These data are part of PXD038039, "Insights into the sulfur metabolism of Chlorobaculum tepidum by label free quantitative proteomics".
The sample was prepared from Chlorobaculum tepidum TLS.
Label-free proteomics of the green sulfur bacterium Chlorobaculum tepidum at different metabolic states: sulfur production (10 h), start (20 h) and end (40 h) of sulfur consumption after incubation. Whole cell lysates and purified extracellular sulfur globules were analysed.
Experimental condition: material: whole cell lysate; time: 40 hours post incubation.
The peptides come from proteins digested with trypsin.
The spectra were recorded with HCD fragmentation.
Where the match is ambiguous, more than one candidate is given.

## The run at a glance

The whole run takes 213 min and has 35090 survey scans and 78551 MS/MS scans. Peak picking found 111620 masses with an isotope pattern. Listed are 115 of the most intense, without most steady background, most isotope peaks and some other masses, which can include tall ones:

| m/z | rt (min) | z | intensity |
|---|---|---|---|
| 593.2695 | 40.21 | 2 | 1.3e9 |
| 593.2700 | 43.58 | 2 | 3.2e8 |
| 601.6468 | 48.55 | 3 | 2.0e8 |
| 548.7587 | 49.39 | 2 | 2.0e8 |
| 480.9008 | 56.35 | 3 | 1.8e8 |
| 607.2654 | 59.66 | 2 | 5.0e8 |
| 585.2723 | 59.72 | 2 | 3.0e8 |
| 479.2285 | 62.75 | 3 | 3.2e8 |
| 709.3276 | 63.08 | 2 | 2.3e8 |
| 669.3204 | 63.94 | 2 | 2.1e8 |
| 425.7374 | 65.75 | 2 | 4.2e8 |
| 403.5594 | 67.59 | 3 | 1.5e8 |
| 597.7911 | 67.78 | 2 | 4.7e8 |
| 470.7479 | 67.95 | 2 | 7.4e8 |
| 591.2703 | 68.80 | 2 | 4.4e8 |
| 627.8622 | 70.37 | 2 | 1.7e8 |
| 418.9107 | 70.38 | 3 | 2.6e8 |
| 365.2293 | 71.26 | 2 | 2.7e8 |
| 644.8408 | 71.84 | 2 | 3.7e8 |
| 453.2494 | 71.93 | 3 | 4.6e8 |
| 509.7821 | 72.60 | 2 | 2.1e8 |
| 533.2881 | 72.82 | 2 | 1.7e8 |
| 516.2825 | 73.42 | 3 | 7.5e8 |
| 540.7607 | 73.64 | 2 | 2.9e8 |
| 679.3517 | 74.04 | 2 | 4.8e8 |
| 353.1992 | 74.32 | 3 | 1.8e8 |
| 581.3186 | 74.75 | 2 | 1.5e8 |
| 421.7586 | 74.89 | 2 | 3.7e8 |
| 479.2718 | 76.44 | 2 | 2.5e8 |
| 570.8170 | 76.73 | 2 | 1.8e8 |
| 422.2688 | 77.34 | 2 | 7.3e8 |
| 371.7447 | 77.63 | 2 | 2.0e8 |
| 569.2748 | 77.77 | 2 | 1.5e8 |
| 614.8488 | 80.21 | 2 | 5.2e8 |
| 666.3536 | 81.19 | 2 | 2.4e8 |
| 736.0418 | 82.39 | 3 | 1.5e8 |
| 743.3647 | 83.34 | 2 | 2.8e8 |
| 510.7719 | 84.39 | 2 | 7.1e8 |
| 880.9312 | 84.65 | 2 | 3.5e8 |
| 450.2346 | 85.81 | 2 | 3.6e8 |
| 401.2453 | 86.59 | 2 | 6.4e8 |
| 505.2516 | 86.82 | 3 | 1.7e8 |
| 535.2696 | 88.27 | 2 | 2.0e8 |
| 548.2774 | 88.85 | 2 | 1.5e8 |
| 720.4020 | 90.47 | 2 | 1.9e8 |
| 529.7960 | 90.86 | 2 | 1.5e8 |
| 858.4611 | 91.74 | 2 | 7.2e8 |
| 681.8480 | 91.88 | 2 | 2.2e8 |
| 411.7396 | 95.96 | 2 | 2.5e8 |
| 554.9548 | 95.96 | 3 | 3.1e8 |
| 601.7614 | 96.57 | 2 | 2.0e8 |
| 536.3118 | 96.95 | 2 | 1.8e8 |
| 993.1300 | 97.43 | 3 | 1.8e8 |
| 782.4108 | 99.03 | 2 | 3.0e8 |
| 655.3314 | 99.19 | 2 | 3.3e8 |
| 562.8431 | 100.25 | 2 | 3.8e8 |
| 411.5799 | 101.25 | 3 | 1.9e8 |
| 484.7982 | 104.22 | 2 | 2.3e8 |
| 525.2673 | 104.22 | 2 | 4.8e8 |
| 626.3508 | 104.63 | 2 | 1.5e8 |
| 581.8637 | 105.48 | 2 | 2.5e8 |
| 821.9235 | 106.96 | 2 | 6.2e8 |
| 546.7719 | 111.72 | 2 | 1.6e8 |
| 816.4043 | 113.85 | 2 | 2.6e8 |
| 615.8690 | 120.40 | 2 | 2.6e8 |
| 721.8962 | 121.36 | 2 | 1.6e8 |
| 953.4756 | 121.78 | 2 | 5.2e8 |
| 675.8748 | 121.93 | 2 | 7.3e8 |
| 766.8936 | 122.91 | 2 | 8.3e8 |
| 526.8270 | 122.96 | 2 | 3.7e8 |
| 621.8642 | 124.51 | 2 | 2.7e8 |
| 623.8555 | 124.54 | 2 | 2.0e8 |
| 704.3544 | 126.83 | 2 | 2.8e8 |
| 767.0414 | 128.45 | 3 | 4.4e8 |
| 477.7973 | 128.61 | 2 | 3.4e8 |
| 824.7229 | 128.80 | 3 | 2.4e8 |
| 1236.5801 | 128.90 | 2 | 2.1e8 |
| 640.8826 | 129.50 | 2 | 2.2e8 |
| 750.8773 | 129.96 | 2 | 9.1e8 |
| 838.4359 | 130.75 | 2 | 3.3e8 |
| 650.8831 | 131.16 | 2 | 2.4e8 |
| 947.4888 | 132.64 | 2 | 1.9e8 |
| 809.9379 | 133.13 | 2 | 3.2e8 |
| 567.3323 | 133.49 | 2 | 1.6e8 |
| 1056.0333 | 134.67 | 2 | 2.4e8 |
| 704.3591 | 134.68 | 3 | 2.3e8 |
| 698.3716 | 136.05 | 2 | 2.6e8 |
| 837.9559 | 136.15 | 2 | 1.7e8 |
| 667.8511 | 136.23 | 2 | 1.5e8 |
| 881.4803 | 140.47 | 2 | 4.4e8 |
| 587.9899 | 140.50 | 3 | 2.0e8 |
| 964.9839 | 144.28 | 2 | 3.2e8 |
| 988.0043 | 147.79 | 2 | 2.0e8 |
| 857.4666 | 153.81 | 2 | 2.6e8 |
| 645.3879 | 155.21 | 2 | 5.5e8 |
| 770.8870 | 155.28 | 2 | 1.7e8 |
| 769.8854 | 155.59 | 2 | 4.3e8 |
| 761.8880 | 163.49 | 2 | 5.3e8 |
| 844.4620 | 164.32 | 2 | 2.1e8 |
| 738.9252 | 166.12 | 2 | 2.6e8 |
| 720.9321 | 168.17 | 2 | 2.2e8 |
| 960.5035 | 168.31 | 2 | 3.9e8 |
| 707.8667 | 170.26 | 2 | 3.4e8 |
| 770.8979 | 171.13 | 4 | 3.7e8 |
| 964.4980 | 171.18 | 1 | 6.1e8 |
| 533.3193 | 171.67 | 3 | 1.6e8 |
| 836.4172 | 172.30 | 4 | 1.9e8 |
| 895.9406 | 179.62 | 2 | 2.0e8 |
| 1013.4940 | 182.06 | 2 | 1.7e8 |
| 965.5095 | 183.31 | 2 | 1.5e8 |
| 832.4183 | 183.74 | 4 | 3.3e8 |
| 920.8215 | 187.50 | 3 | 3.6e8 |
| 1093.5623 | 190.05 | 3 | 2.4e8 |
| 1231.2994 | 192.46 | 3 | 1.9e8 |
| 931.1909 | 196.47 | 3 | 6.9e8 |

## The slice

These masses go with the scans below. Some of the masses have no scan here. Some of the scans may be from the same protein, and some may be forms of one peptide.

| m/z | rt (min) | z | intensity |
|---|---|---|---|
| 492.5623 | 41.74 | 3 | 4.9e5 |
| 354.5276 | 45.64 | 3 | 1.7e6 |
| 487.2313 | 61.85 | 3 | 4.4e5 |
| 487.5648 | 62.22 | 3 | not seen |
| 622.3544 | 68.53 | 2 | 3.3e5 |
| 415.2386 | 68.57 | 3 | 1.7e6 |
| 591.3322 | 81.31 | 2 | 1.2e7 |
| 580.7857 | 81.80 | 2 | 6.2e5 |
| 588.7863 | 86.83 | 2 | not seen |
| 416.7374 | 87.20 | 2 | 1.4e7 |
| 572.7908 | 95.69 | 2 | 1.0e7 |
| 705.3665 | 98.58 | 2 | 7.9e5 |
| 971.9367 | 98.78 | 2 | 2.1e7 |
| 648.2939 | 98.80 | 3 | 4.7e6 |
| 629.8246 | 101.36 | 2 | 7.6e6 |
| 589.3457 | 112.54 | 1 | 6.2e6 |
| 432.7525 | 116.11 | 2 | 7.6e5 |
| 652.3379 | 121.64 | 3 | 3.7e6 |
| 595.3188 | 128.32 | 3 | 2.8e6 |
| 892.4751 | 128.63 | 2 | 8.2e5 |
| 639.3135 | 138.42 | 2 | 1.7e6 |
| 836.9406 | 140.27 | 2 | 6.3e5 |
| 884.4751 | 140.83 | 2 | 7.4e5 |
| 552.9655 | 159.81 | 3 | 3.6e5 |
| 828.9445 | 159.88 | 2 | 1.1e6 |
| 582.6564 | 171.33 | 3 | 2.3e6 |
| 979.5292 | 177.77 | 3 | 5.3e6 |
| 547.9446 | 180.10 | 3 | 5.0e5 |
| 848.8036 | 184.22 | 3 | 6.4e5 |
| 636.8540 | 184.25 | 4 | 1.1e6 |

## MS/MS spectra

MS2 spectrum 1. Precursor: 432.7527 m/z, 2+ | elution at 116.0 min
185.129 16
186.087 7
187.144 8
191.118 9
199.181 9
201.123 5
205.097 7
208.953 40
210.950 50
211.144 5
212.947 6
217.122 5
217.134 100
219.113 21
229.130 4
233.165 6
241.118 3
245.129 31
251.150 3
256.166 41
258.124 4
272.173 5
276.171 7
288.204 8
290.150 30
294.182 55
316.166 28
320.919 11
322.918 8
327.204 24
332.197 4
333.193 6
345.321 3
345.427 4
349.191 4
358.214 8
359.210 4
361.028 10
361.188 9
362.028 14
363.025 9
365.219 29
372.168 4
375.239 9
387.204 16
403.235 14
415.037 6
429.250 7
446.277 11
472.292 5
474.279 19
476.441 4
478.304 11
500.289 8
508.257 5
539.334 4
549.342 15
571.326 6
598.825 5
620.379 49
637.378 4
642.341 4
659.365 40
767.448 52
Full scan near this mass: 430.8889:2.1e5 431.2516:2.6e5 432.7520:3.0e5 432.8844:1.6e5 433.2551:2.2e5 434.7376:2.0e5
Top hit: no confident match

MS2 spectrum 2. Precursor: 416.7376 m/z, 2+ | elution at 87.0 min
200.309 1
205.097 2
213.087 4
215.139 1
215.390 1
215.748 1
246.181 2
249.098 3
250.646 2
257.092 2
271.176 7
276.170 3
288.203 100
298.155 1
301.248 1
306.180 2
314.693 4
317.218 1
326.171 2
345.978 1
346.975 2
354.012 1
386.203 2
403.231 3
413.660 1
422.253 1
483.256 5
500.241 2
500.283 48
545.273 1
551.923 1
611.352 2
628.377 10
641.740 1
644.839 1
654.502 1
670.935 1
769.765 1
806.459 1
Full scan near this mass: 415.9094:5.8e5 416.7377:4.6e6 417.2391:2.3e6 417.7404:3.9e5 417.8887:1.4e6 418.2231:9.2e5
Top hit: GFKPDLR
Confidence: good
Not ruled out: -
Source protein: Riboflavin biosynthesis protein RibBA (ribBA, Q8KC35)
Fragment annotation: 205.097 -> b2, 213.087 -> int(PD), 250.646 -> y4²⁺, 271.176 -> y2-NH3, 276.170 -> int(FK), 288.203 -> y2, 306.180 -> y5-NH3²⁺, 314.693 -> y5²⁺, 326.171 -> int(PDL), 386.203 -> y3-NH3, 403.231 -> y3, 483.256 -> y4-NH3, 500.283 -> y4, 545.273 -> b5, 611.352 -> y5-NH3, 628.377 -> y5

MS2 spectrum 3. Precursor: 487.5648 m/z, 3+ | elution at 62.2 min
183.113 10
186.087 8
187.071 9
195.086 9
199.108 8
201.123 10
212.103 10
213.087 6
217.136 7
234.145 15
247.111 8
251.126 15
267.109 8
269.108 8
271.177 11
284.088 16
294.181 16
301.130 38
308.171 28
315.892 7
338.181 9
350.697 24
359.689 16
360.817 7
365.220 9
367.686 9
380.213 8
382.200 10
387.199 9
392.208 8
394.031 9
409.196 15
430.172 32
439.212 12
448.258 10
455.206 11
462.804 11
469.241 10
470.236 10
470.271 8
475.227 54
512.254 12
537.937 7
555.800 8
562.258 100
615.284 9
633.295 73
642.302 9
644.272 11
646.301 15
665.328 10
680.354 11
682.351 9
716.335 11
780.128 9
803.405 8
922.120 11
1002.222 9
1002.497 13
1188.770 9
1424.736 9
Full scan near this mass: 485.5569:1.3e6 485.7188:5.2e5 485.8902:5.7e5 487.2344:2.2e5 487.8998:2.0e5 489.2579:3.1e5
Top hit: LGHMIQM(ox)ASGNER at M+1
Confidence: firm
Not ruled out: -
Source protein: Riboflavin biosynthesis protein RibBA (ribBA, Q8KC35)
Fragment annotation: 308.171 -> b3, 439.212 -> b4, 475.227 -> y4, 562.258 -> y5, 615.284 -> y6-H2O, 633.295 -> y6, 680.354 -> b6, 716.335 -> y7-CH4SO

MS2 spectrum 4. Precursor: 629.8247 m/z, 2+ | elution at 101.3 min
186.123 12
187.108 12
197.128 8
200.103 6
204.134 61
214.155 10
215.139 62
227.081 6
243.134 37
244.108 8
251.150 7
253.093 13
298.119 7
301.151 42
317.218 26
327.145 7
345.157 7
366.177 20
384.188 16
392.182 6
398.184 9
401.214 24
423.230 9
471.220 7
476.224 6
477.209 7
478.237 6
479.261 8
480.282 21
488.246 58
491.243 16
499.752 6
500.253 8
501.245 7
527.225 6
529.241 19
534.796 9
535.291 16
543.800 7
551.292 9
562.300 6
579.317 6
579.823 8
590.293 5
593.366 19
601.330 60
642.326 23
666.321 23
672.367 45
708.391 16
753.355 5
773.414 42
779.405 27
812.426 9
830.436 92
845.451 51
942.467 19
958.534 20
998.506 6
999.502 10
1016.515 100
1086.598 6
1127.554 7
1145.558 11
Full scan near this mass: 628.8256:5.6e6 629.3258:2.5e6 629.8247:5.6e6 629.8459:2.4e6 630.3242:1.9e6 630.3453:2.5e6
Top hit: IEWGTAISPER
Confidence: firm
Not ruled out: -
Source protein: Aminotransferase, class V (CT0070, Q8KG98)
Fragment annotation: 215.139 -> a2, 243.134 -> b2, 244.108 -> int(WG), 327.145 -> int(WGT-H2O), 345.157 -> int(WGT), 384.188 -> y3-NH3, 401.214 -> y3, 471.220 -> y4-NH3, 488.246 -> y4, 499.752 -> y9-H2O²⁺, 500.253 -> y9-NH3²⁺, 601.330 -> y5, 672.367 -> y6, 773.414 -> y7, 812.426 -> y8-H2O, 830.436 -> y8, 998.506 -> y9-H2O, 1016.515 -> y9, 1127.554 -> y10-H2O, 1145.558 -> y10

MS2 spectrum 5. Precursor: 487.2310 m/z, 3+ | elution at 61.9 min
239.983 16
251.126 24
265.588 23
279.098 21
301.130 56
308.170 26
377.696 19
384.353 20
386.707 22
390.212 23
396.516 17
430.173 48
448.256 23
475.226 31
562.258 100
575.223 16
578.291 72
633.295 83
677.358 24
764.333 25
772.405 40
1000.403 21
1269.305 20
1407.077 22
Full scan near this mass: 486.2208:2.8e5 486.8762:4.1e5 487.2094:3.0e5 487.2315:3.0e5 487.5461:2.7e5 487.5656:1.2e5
Top hit: LGHM(ox)IQMASGNER
Confidence: fair
Not ruled out: LGHMIQM(ox)ASGNER [speculative]
The peaks do not settle the modification site.
Source protein: Riboflavin biosynthesis protein RibBA (ribBA, Q8KC35)
Fragment annotation for the leading candidate: 308.170 -> b3, 475.226 -> y4, 562.258 -> y5, 633.295 -> y6, 764.333 -> y7

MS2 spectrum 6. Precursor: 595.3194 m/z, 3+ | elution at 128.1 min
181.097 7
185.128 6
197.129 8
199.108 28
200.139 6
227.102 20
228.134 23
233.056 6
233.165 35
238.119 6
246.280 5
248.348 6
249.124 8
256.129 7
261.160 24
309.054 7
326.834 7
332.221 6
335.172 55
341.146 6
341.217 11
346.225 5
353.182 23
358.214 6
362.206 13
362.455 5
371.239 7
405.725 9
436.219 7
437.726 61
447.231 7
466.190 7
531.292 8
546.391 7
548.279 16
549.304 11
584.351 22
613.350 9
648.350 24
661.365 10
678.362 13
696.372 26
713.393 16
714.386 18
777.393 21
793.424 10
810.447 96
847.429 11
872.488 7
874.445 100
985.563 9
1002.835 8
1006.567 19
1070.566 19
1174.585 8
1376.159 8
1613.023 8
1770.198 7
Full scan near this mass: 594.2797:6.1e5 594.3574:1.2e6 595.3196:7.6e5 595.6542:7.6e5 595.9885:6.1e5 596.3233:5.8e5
Top hit: LFTPGPTPVPENVM(ox)LR
Confidence: good
Not ruled out: -
Source protein: Aminotransferase, class V (CT0070, Q8KG98)
Fragment annotation: 233.165 -> a2, 238.119 -> int(TPG-H2O), 256.129 -> int(TPG), 261.160 -> b2, 341.146 -> int(PEN), 353.182 -> int(TPGP), 362.206 -> b3, 371.239 -> y3-CH4SO, 405.725 -> y7-CH4SO²⁺, 437.726 -> y7²⁺, 549.304 -> int(PGPTPV), 584.351 -> y5-CH4SO, 648.350 -> y5, 696.372 -> b7-H2O, 713.393 -> y6-CH4SO, 714.386 -> b7, 777.393 -> y6, 793.424 -> b8-H2O, 810.447 -> y7-CH4SO, 874.445 -> y7, 1006.567 -> y9-CH4SO, 1070.566 -> y9
Probably co-isolated: GAVIINQGAIDALTSGQR, charge 3, m/z 595.33; its peaks: 228.134 -> b3, 341.217 -> b4, 447.231 -> y4, 548.279 -> y5, 661.365 -> y6, 847.429 -> y8

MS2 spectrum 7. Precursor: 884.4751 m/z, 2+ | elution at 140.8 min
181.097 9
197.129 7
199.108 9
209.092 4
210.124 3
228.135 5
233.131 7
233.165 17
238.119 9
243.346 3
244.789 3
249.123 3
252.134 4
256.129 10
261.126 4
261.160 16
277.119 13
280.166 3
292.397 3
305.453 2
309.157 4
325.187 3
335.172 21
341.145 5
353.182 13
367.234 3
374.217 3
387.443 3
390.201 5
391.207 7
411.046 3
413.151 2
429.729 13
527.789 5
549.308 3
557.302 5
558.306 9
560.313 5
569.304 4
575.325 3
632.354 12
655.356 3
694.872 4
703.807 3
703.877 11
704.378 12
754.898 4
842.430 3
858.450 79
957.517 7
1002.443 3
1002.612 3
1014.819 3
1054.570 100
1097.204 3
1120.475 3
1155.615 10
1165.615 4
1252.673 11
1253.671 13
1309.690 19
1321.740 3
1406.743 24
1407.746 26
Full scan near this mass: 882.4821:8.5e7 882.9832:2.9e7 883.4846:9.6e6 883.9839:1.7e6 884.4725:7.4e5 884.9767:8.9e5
Against scan 6, the neutral mass is about 16.00 Da lighter. Recurring here: that scan's b2. Moved by the same mass: scan 6's y5 to 632.354, y7 to 858.450, y9 to 1054.570.
Top hit: LFTPGPTPVPENVMLR
Confidence: firm
Not ruled out: -
Source protein: Aminotransferase, class V (CT0070, Q8KG98)
Fragment annotation: 181.097 -> int(TP-H2O), 197.129 -> int(PV), 199.108 -> int(TP), 233.165 -> a2, 238.119 -> int(TPG-H2O), 249.123 -> int(FT), 252.134 -> int(PGP), 256.129 -> int(TPG), 261.160 -> b2, 341.145 -> int(PEN), 353.182 -> int(TPGP), 527.789 -> y9²⁺, 569.304 -> y10-H2O²⁺, 632.354 -> y5, 655.356 -> y12²⁺, 694.872 -> y13-H2O²⁺, 703.877 -> y13²⁺, 704.378 -> y13²⁺+i, 858.450 -> y7, 957.517 -> y8, 1054.570 -> y9, 1155.615 -> y10, 1252.673 -> y11, 1253.671 -> y11+i, 1309.690 -> y12, 1406.743 -> y13, 1407.746 -> y13+i

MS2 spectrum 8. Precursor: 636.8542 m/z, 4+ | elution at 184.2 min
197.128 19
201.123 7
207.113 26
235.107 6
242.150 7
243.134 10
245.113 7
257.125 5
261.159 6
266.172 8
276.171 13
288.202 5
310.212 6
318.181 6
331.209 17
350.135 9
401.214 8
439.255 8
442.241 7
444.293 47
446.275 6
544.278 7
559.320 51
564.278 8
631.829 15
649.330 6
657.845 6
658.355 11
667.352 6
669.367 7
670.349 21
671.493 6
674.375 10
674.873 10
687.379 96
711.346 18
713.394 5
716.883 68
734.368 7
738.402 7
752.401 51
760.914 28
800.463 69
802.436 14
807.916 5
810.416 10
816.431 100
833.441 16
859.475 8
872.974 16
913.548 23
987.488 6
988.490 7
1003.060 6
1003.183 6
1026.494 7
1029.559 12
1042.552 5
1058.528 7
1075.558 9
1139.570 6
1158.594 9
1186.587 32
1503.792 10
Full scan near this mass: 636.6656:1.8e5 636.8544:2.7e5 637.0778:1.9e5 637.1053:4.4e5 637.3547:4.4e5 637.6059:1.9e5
Top hit: LGFKPDLRDYGIGAQILQDLGVR
Confidence: firm
Not ruled out: -
Source protein: Riboflavin biosynthesis protein RibBA (ribBA, Q8KC35)
Fragment annotation: 242.150 -> int(QI), 257.125 -> int(GAQ), 276.171 -> int(FK), 318.181 -> b3, 331.209 -> y3, 444.293 -> y4, 446.275 -> b4, 559.320 -> y5, 631.829 -> b11²⁺, 658.355 -> b6, 669.367 -> y6-H2O, 670.349 -> y6-NH3, 687.379 -> y6, 716.883 -> b13²⁺, 752.401 -> b14²⁺, 800.463 -> y7, 807.916 -> b15-NH3²⁺, 816.431 -> b15²⁺, 872.974 -> b16²⁺, 913.548 -> y8, 1503.792 -> b14

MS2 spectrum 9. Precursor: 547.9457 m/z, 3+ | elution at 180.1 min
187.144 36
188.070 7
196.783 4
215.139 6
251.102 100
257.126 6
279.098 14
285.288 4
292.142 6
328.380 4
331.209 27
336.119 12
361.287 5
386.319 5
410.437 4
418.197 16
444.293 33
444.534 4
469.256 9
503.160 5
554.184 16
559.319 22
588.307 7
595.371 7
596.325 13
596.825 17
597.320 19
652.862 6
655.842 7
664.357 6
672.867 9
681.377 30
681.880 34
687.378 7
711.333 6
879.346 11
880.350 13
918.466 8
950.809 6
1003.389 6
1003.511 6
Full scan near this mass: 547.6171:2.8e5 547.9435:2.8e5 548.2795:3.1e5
Top hit: DYGIGAQILQDLGVR with an aluminium ion in place of three protons (+23.958 Da); the site is not settled
Confidence: good
Not ruled out: -
Source protein: Riboflavin biosynthesis protein RibBA (ribBA, Q8KC35)
Fragment annotation: 251.102 -> a2, 257.126 -> int(GAQ), 279.098 -> b2, 292.142 -> y5²⁺, 331.209 -> y3, 336.119 -> b3, 444.293 -> y4, 469.256 -> y8²⁺, 588.307 -> y11-H2O²⁺, 597.320 -> y11²⁺, 711.333 -> y6

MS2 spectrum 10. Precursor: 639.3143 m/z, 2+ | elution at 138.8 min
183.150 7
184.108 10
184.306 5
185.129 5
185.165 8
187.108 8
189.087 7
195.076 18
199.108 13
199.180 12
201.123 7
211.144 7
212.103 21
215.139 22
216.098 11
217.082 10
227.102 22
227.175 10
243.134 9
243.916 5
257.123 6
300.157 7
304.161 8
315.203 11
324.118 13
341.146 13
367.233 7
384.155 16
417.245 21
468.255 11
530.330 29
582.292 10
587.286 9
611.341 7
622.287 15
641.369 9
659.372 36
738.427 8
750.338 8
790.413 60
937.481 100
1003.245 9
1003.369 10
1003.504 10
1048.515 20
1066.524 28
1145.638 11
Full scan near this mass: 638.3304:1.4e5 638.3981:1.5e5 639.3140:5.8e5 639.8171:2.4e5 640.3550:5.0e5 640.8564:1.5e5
Top hit: NPEFMEILER
Confidence: firm
Not ruled out: -
Source protein: Aminotransferase, class V (CT0070, Q8KG98)
Fragment annotation: 184.108 -> a2, 195.076 -> b2-NH3, 199.108 -> int(PE-CO), 199.180 -> int(IL-CO), 212.103 -> b2, 215.139 -> int(EI-CO), 227.102 -> int(PE), 227.175 -> int(IL), 243.134 -> int(EI), 304.161 -> y2, 324.118 -> b3-NH3, 341.146 -> b3, 417.245 -> y3, 530.330 -> y4, 582.292 -> y9²⁺, 659.372 -> y5, 790.413 -> y6, 937.481 -> y7, 1048.515 -> y8-H2O, 1066.524 -> y8

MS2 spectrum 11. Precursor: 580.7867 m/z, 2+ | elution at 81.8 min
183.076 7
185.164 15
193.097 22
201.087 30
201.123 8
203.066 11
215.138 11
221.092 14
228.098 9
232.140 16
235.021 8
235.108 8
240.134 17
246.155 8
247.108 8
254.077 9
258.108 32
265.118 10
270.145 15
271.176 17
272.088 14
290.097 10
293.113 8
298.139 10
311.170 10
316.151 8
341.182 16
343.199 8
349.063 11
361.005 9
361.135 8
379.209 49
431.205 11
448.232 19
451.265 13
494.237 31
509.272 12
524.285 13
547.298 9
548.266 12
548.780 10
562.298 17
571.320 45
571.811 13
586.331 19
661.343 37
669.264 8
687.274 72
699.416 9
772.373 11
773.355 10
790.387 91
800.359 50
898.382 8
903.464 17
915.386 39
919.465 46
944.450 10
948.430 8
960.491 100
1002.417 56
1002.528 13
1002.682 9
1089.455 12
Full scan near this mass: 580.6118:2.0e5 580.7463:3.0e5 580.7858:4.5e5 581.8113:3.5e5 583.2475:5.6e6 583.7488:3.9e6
Top hit: AEGIENVW(ox)AR
Confidence: good
Not ruled out: -
Source protein: Aminotransferase, class V (CT0070, Q8KG98)
Fragment annotation: 183.076 -> b2-H2O, 201.087 -> b2, 246.155 -> y2, 258.108 -> b3, 431.205 -> y3-NH3, 448.232 -> y3, 547.298 -> y4, 661.343 -> y5, 772.373 -> y6-H2O, 773.355 -> y6-NH3, 790.387 -> y6, 898.382 -> b8-NH3, 903.464 -> y7, 960.491 -> y8

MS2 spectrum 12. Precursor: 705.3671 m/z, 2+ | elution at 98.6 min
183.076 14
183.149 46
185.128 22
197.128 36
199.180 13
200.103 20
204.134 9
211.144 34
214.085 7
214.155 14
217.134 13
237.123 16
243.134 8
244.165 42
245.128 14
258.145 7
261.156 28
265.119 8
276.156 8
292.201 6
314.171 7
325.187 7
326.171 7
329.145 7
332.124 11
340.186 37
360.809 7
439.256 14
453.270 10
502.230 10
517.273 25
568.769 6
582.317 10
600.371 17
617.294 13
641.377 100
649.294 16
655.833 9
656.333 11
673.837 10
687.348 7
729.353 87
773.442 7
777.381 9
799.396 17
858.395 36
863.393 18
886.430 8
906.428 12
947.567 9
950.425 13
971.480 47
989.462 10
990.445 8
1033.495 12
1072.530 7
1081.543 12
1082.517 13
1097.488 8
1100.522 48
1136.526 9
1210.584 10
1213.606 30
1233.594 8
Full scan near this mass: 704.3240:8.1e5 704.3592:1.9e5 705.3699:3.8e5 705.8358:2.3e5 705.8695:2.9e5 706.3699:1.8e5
Top hit: VPLEIEPN(deam)EVNR
Confidence: good
Not ruled out: -
Source protein: Riboflavin biosynthesis protein RibBA (ribBA, Q8KC35)
Fragment annotation: 197.128 -> b2, 292.201 -> b3-H2O, 340.186 -> int(PLE), 439.256 -> b4, 453.270 -> int(PLEI), 517.273 -> y4, 582.317 -> int(PLEIE), 655.833 -> y11²⁺, 656.333 -> y11²⁺+i, 729.353 -> y6, 858.395 -> y7, 971.480 -> y8, 1082.517 -> y9-H2O, 1100.522 -> y9, 1213.606 -> y10

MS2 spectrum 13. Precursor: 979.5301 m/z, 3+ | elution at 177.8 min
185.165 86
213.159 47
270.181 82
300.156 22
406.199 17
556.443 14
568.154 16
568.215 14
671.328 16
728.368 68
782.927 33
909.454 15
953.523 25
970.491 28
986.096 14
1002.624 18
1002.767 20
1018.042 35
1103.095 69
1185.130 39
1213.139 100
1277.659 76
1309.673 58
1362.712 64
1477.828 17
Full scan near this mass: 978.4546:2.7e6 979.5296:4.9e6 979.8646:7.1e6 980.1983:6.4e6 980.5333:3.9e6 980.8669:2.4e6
Top hit: IVGLEGYGLEIVERVPLEIEPNEVNR
Confidence: good
Not ruled out: -
Source protein: Riboflavin biosynthesis protein RibBA (ribBA, Q8KC35)
Fragment annotation: 185.165 -> a2, 213.159 -> b2, 270.181 -> b3, 300.156 -> int(GLE), 728.368 -> y6, 782.927 -> y13²⁺, 953.523 -> y16²⁺, 970.491 -> y8, 1018.042 -> y17²⁺, 1103.095 -> y19²⁺, 1213.139 -> y21²⁺, 1277.659 -> y22²⁺, 1309.673 -> y11, 1362.712 -> y24²⁺

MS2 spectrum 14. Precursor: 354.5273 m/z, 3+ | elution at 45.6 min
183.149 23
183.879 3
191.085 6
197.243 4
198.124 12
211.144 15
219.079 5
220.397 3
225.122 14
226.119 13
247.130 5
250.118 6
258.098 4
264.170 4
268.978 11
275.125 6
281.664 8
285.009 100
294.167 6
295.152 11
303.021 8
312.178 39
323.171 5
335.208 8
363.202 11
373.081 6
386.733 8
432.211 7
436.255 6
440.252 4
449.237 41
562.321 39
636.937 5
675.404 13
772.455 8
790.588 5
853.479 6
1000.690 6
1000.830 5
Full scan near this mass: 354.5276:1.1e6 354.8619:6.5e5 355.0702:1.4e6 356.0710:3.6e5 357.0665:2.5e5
Top hit: M(ox)AAPIIHHR
Confidence: firm
Not ruled out: -
Source protein: Aminotransferase, class V (CT0070, Q8KG98)
Fragment annotation: 183.149 -> int(PI-CO), 191.085 -> a2, 211.144 -> int(PI), 219.079 -> b2, 225.122 -> y3²⁺, 226.119 -> b3-CH4SO, 247.130 -> int(HH-CO), 275.125 -> int(HH), 281.664 -> y4²⁺, 294.167 -> y2-H2O, 295.152 -> y2-NH3, 312.178 -> y2, 323.171 -> b4-CH4SO, 386.733 -> y6²⁺, 432.211 -> y3-NH3, 436.255 -> b5-CH4SO, 449.237 -> y3, 562.321 -> y4, 675.404 -> y5, 772.455 -> y6

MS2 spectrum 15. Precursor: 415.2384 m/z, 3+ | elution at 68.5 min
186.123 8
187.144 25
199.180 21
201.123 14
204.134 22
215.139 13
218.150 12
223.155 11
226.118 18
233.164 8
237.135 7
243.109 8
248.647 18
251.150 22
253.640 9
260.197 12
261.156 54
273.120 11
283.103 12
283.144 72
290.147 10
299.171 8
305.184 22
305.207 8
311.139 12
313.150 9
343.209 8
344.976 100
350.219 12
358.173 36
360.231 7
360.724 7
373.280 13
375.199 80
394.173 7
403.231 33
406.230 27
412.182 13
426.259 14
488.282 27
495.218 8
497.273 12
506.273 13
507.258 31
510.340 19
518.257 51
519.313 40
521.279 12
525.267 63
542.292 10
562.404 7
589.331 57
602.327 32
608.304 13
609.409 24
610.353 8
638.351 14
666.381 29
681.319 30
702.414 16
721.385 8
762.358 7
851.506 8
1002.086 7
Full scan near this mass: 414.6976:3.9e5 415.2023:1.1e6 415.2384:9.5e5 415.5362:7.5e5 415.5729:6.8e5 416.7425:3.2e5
Top hit: QGDKLITINGGK
Confidence: firm
Not ruled out: -
Source protein: Aminotransferase, class V (CT0070, Q8KG98)
Fragment annotation: 186.123 -> y2-H2O, 204.134 -> y2, 261.156 -> y3, 273.120 -> a3, 283.103 -> b3-H2O, 358.173 -> y4-NH3, 375.199 -> y4, 412.182 -> b4-NH3, 488.282 -> y5, 525.267 -> b5-NH3, 542.292 -> b5, 589.331 -> y6, 638.351 -> b6-NH3, 702.414 -> y7
Probably co-isolated: YFITSAK, charge 2, m/z 415.23; its peaks: 218.150 -> y2, 305.184 -> y3, 311.139 -> b2, 406.230 -> y4, 519.313 -> y5, 666.381 -> y6

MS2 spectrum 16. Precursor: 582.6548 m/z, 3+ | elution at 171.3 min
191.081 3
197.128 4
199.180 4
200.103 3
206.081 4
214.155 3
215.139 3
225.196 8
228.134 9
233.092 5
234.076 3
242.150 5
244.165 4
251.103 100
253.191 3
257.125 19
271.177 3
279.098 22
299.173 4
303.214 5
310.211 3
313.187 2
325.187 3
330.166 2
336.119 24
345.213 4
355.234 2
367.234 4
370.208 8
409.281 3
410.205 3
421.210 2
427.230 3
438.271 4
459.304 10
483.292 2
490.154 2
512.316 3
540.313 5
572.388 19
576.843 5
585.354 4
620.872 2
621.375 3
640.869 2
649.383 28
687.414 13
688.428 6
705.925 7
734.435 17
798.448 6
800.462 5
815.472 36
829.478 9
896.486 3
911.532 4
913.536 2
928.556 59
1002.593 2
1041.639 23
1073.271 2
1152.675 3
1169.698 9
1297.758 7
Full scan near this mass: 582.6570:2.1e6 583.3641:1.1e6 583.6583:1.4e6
Relative to scan 9, this peptide measures about 104.13 Da heavier. Shared peaks include that scan's b2 and b3. Shifted by that mass, divided by the ion's charge: scan 9's y6 to 815.472 (y7 here), y11²⁺ to 649.383 (y12²⁺ here).
Top hit: DYGIGAQILQDLGVRK
Confidence: firm
Not ruled out: -
Source protein: Riboflavin biosynthesis protein RibBA (ribBA, Q8KC35)
Fragment annotation: 200.103 -> int(AQ), 214.155 -> int(QI-CO), 228.134 -> int(GIG), 242.150 -> int(QI), 251.103 -> a2, 257.125 -> int(GAQ), 279.098 -> b2, 299.173 -> int(GIGA), 303.214 -> y2, 313.187 -> int(AQI), 336.119 -> b3, 355.234 -> int(QIL), 370.208 -> int(IGAQ), 459.304 -> y4, 483.292 -> int(QILQ), 512.316 -> y9-H2O²⁺, 572.388 -> y5, 576.843 -> y10-NH3²⁺, 585.354 -> y10²⁺, 620.872 -> y11²⁺, 621.375 -> y11²⁺+i, 640.869 -> y12-NH3²⁺, 649.383 -> y12²⁺, 687.414 -> y6, 705.925 -> y13²⁺, 734.435 -> y14²⁺, 798.448 -> y7-NH3, 815.472 -> y7, 911.532 -> y8-NH3, 928.556 -> y8, 1041.639 -> y9, 1152.675 -> y10-NH3, 1169.698 -> y10, 1297.758 -> y12

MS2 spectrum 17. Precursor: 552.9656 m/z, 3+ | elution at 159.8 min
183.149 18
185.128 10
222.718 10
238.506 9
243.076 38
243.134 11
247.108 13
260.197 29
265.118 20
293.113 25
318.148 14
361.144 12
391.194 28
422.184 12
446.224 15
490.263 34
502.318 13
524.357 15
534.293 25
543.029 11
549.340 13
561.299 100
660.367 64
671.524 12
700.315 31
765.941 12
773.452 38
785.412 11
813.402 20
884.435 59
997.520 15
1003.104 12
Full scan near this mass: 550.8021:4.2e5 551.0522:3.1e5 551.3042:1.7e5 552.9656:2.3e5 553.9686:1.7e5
Top hit: GLM(ox)MPPGLALVAVSER
Confidence: good
Not ruled out: GLMM(ox)PPGLALVAVSER [speculative]
The peaks do not settle the modification site.
Source protein: Aminotransferase, class V (CT0070, Q8KG98)
Fragment annotation for the leading candidate: 185.128 -> int(LA), 318.148 -> b3, 391.194 -> y3, 490.263 -> y4, 549.340 -> int(PPGLAL), 561.299 -> y5, 660.367 -> y6, 700.315 -> b7, 773.452 -> y7, 813.402 -> b8, 884.435 -> b9, 997.520 -> b10

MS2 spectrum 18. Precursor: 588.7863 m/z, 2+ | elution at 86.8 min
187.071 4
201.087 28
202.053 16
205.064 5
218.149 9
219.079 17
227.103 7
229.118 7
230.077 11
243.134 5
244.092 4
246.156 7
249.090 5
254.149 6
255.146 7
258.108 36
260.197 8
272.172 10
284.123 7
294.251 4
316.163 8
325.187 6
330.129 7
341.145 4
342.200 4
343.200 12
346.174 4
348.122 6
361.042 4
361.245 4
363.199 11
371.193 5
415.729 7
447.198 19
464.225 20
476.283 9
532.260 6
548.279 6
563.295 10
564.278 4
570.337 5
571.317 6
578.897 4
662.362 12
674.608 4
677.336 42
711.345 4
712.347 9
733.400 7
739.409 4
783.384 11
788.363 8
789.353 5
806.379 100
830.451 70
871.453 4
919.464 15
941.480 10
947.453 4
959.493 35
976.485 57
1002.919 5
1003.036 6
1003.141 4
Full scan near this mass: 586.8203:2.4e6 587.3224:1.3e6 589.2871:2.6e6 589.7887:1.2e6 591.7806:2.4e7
Compared with scan 11, this peptide measures about 16.00 Da heavier. The peaks in common include that scan's b2, b3 and y2. Moved by the same mass: that scan's y3 to 464.225, y4 to 563.295, y5 to 677.336, y6 to 806.379, y7 to 919.464.
Top hit: AEGIENVW(diox)AR
Confidence: good
Not ruled out: -
Source protein: Aminotransferase, class V (CT0070, Q8KG98)
Fragment annotation: 187.071 -> int(EG), 201.087 -> b2, 243.134 -> int(IE), 244.092 -> int(EN), 246.156 -> y2, 258.108 -> b3, 343.200 -> a4, 371.193 -> b4, 447.198 -> y3-NH3, 464.225 -> y3, 563.295 -> y4, 677.336 -> y5, 788.363 -> y6-H2O, 789.353 -> y6-NH3, 806.379 -> y6, 919.464 -> y7, 976.485 -> y8

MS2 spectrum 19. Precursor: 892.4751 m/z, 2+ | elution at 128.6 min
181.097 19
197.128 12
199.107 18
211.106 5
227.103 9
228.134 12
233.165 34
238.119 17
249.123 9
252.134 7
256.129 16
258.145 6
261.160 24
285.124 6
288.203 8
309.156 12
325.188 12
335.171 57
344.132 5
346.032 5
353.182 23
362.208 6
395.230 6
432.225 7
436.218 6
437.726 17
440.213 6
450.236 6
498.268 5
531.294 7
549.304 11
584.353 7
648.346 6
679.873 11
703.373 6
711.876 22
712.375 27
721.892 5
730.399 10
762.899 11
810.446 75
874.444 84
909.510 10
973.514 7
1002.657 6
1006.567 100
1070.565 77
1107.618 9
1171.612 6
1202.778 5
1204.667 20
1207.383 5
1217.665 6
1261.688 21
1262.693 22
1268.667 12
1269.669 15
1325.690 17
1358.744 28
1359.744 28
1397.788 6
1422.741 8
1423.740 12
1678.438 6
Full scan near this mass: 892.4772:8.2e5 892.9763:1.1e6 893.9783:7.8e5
The same neutral mass as scan 6, at another charge. Shared peaks include that scan's b2, b3, y5, y7 and y9.
Top hit: LFTPGPTPVPENVM(ox)LR
Confidence: firm
Not ruled out: -
Source protein: Aminotransferase, class V (CT0070, Q8KG98)
Fragment annotation: 233.165 -> a2, 238.119 -> int(TPG-H2O), 252.134 -> int(PGP), 256.129 -> int(TPG), 261.160 -> b2, 288.203 -> y2, 353.182 -> int(TPGP), 362.208 -> b3, 395.230 -> int(PTPV), 440.213 -> int(VPEN), 450.236 -> int(PGPTP), 498.268 -> b5-H2O, 549.304 -> int(PGPTPV), 584.353 -> y5-CH4SO, 648.346 -> y5, 679.873 -> y13-CH4SO²⁺, 711.876 -> y13²⁺, 712.375 -> y13²⁺+i, 810.446 -> y7-CH4SO, 874.444 -> y7, 909.510 -> y8-CH4SO, 973.514 -> y8, 1006.567 -> y9-CH4SO, 1070.565 -> y9, 1107.618 -> y10-CH4SO, 1171.612 -> y10, 1204.667 -> y11-CH4SO, 1261.688 -> y12-CH4SO, 1262.693 -> y12-CH4SO+i, 1268.667 -> y11, 1269.669 -> y11+i, 1325.690 -> y12, 1358.744 -> y13-CH4SO, 1359.744 -> y13-CH4SO+i, 1422.741 -> y13, 1423.740 -> y13+i

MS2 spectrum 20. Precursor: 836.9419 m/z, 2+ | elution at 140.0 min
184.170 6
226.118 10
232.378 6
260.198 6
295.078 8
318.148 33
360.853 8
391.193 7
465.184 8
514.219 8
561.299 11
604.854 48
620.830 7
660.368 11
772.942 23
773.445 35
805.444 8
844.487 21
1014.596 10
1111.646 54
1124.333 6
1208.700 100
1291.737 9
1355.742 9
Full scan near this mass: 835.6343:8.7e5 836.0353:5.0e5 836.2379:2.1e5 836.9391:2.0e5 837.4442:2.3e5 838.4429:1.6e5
Compared with scan 17, the neutral mass is about 15.99 Da heavier. Shared peaks include scan 17's b3, y3, y5, y6 and y7.
Top hit: GLM(ox)M(ox)PPGLALVAVSER
Confidence: firm
Not ruled out: -
Source protein: Aminotransferase, class V (CT0070, Q8KG98)
Fragment annotation: 295.078 -> int(M(ox)M(ox)), 318.148 -> b3, 391.193 -> y3, 465.184 -> b4, 561.299 -> y5, 604.854 -> y12²⁺, 660.368 -> y6, 773.445 -> y7, 844.487 -> y8, 1014.596 -> y10, 1111.646 -> y11, 1208.700 -> y12, 1291.737 -> y13-CH4SO, 1355.742 -> y13

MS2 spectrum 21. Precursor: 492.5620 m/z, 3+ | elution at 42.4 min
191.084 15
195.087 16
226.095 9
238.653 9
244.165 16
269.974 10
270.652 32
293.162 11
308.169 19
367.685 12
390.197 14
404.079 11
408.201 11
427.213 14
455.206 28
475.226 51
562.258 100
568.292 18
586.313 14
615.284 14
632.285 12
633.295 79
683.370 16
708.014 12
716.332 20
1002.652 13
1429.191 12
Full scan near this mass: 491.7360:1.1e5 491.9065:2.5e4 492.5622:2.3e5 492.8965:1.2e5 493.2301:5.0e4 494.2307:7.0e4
Top hit: LGHM(ox)IQM(ox)ASGNER
Confidence: firm
Not ruled out: -
Source protein: Riboflavin biosynthesis protein RibBA (ribBA, Q8KC35)
Fragment annotation: 195.087 -> int(GH), 308.169 -> b3, 427.213 -> a4, 455.206 -> b4, 475.226 -> y4, 562.258 -> y5, 568.292 -> b5, 615.284 -> y6-H2O, 633.295 -> y6, 716.332 -> y7-CH4SO

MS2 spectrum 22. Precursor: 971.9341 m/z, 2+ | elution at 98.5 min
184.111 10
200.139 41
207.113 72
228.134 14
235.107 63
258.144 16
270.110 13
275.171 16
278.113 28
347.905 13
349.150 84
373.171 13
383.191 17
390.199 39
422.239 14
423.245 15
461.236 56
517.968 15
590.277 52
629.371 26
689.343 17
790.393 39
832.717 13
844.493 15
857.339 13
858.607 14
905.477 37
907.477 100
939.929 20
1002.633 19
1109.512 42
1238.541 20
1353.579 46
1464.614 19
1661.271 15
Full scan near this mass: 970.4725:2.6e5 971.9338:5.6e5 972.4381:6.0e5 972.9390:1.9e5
Top hit: AYNLQDEGFDTVEANEK
Confidence: firm
Not ruled out: -
Source protein: Riboflavin biosynthesis protein RibBA (ribBA, Q8KC35)
Fragment annotation: 200.139 -> int(NL-CO), 207.113 -> a2, 228.134 -> int(NL), 235.107 -> b2, 258.144 -> y2-H2O, 278.113 -> int(YN), 349.150 -> b3, 373.171 -> y3-NH3, 390.199 -> y3, 461.236 -> y4, 590.277 -> y5, 689.343 -> y6, 790.393 -> y7, 1109.512 -> y10, 1238.541 -> y11, 1353.579 -> b12, 1464.614 -> b13-H2O

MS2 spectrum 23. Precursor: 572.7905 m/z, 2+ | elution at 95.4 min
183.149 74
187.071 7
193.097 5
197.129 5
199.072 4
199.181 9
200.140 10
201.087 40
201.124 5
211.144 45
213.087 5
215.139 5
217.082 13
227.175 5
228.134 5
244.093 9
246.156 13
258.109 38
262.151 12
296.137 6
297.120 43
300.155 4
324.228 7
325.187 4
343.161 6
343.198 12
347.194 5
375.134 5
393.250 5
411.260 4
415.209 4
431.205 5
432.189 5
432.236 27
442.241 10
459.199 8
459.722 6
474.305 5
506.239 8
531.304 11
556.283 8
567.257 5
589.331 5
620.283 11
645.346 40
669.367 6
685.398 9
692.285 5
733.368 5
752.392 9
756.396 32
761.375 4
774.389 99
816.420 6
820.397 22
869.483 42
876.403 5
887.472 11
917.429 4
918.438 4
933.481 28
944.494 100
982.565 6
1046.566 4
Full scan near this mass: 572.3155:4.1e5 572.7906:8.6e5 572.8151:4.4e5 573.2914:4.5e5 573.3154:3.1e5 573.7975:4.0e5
Against scan 11, the neutral mass is about 15.99 Da lighter. Recurring here: that scan's b2, b3 and y2. Moved by the same mass: scan 11's y3 to 432.236, y4 to 531.304, y5 to 645.346, y6 to 774.389, y7 to 887.472.
Top hit: AEGIENVWAR
Confidence: firm
Not ruled out: -
Source protein: Aminotransferase, class V (CT0070, Q8KG98)
Fragment annotation: 201.087 -> b2, 246.156 -> y2, 258.109 -> b3, 300.155 -> int(EGI), 343.161 -> int(ENV), 415.209 -> y3-NH3, 432.236 -> y3, 531.304 -> y4, 645.346 -> y5, 774.389 -> y6, 887.472 -> y7, 944.494 -> y8

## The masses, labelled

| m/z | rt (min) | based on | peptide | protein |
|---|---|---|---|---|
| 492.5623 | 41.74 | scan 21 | LGHM(ox)IQM(ox)ASGNER | ribBA |
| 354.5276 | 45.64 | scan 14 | M(ox)AAPIIHHR | Aminotransferase, class V (Q8KG98) |
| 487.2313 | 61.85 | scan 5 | LGHM(ox)IQMASGNER (site uncertain) | ribBA |
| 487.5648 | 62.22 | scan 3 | LGHMIQM(ox)ASGNER at M+1 | ribBA |
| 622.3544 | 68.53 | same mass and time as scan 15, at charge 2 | QGDKLITINGGK | Aminotransferase, class V (Q8KG98) |
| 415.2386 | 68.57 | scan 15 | QGDKLITINGGK | Aminotransferase, class V (Q8KG98) |
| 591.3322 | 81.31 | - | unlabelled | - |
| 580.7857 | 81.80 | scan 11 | AEGIENVW(ox)AR | Aminotransferase, class V (Q8KG98) |
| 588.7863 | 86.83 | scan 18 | AEGIENVW(diox)AR | Aminotransferase, class V (Q8KG98) |
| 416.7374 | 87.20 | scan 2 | GFKPDLR | ribBA |
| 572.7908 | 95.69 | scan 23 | AEGIENVWAR | Aminotransferase, class V (Q8KG98) |
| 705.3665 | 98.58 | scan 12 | VPLEIEPN(deam)EVNR | ribBA |
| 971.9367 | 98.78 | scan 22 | AYNLQDEGFDTVEANEK | ribBA |
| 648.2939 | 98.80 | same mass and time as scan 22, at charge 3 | AYNLQDEGFDTVEANEK | ribBA |
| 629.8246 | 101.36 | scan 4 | IEWGTAISPER | Aminotransferase, class V (Q8KG98) |
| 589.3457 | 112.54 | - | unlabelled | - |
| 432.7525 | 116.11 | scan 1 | unlabelled | - |
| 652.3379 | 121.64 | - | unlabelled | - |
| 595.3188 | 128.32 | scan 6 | LFTPGPTPVPENVM(ox)LR | Aminotransferase, class V (Q8KG98) |
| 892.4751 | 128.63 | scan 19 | LFTPGPTPVPENVM(ox)LR | Aminotransferase, class V (Q8KG98) |
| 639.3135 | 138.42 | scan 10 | NPEFMEILER | Aminotransferase, class V (Q8KG98) |
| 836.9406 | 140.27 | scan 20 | GLM(ox)M(ox)PPGLALVAVSER | Aminotransferase, class V (Q8KG98) |
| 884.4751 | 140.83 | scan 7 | LFTPGPTPVPENVMLR | Aminotransferase, class V (Q8KG98) |
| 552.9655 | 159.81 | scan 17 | GLM(ox)MPPGLALVAVSER (site uncertain) | Aminotransferase, class V (Q8KG98) |
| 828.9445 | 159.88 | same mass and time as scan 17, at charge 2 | GLM(ox)MPPGLALVAVSER (site uncertain) | Aminotransferase, class V (Q8KG98) |
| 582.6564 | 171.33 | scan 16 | DYGIGAQILQDLGVRK | ribBA |
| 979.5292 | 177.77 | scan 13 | IVGLEGYGLEIVERVPLEIEPNEVNR | ribBA |
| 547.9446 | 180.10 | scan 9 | DYGIGAQILQDLGVR and an aluminium ion in place of three protons (+23.958 Da), position not fixed by the fragments | ribBA |
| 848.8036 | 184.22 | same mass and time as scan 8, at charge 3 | LGFKPDLRDYGIGAQILQDLGVR | ribBA |
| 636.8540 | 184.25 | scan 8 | LGFKPDLRDYGIGAQILQDLGVR | ribBA |

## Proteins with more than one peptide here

- Scans 2, 3, 5, 8, 9, 12, 13, 16, 21 and 22: 8 peptides of Riboflavin biosynthesis protein RibBA (ribBA, Q8KC35). These scans cover residues 312-352, 363-388 and 398-410 of its 427 residues.
- Scans 4, 6, 7, 10, 11, 14, 15, 17, 18, 19, 20 and 23: 7 peptides of Aminotransferase, class V (CT0070, Q8KG98). These scans cover residues 5-39, 75-86, 107-117, 191-206 and 257-266 of its 379 residues.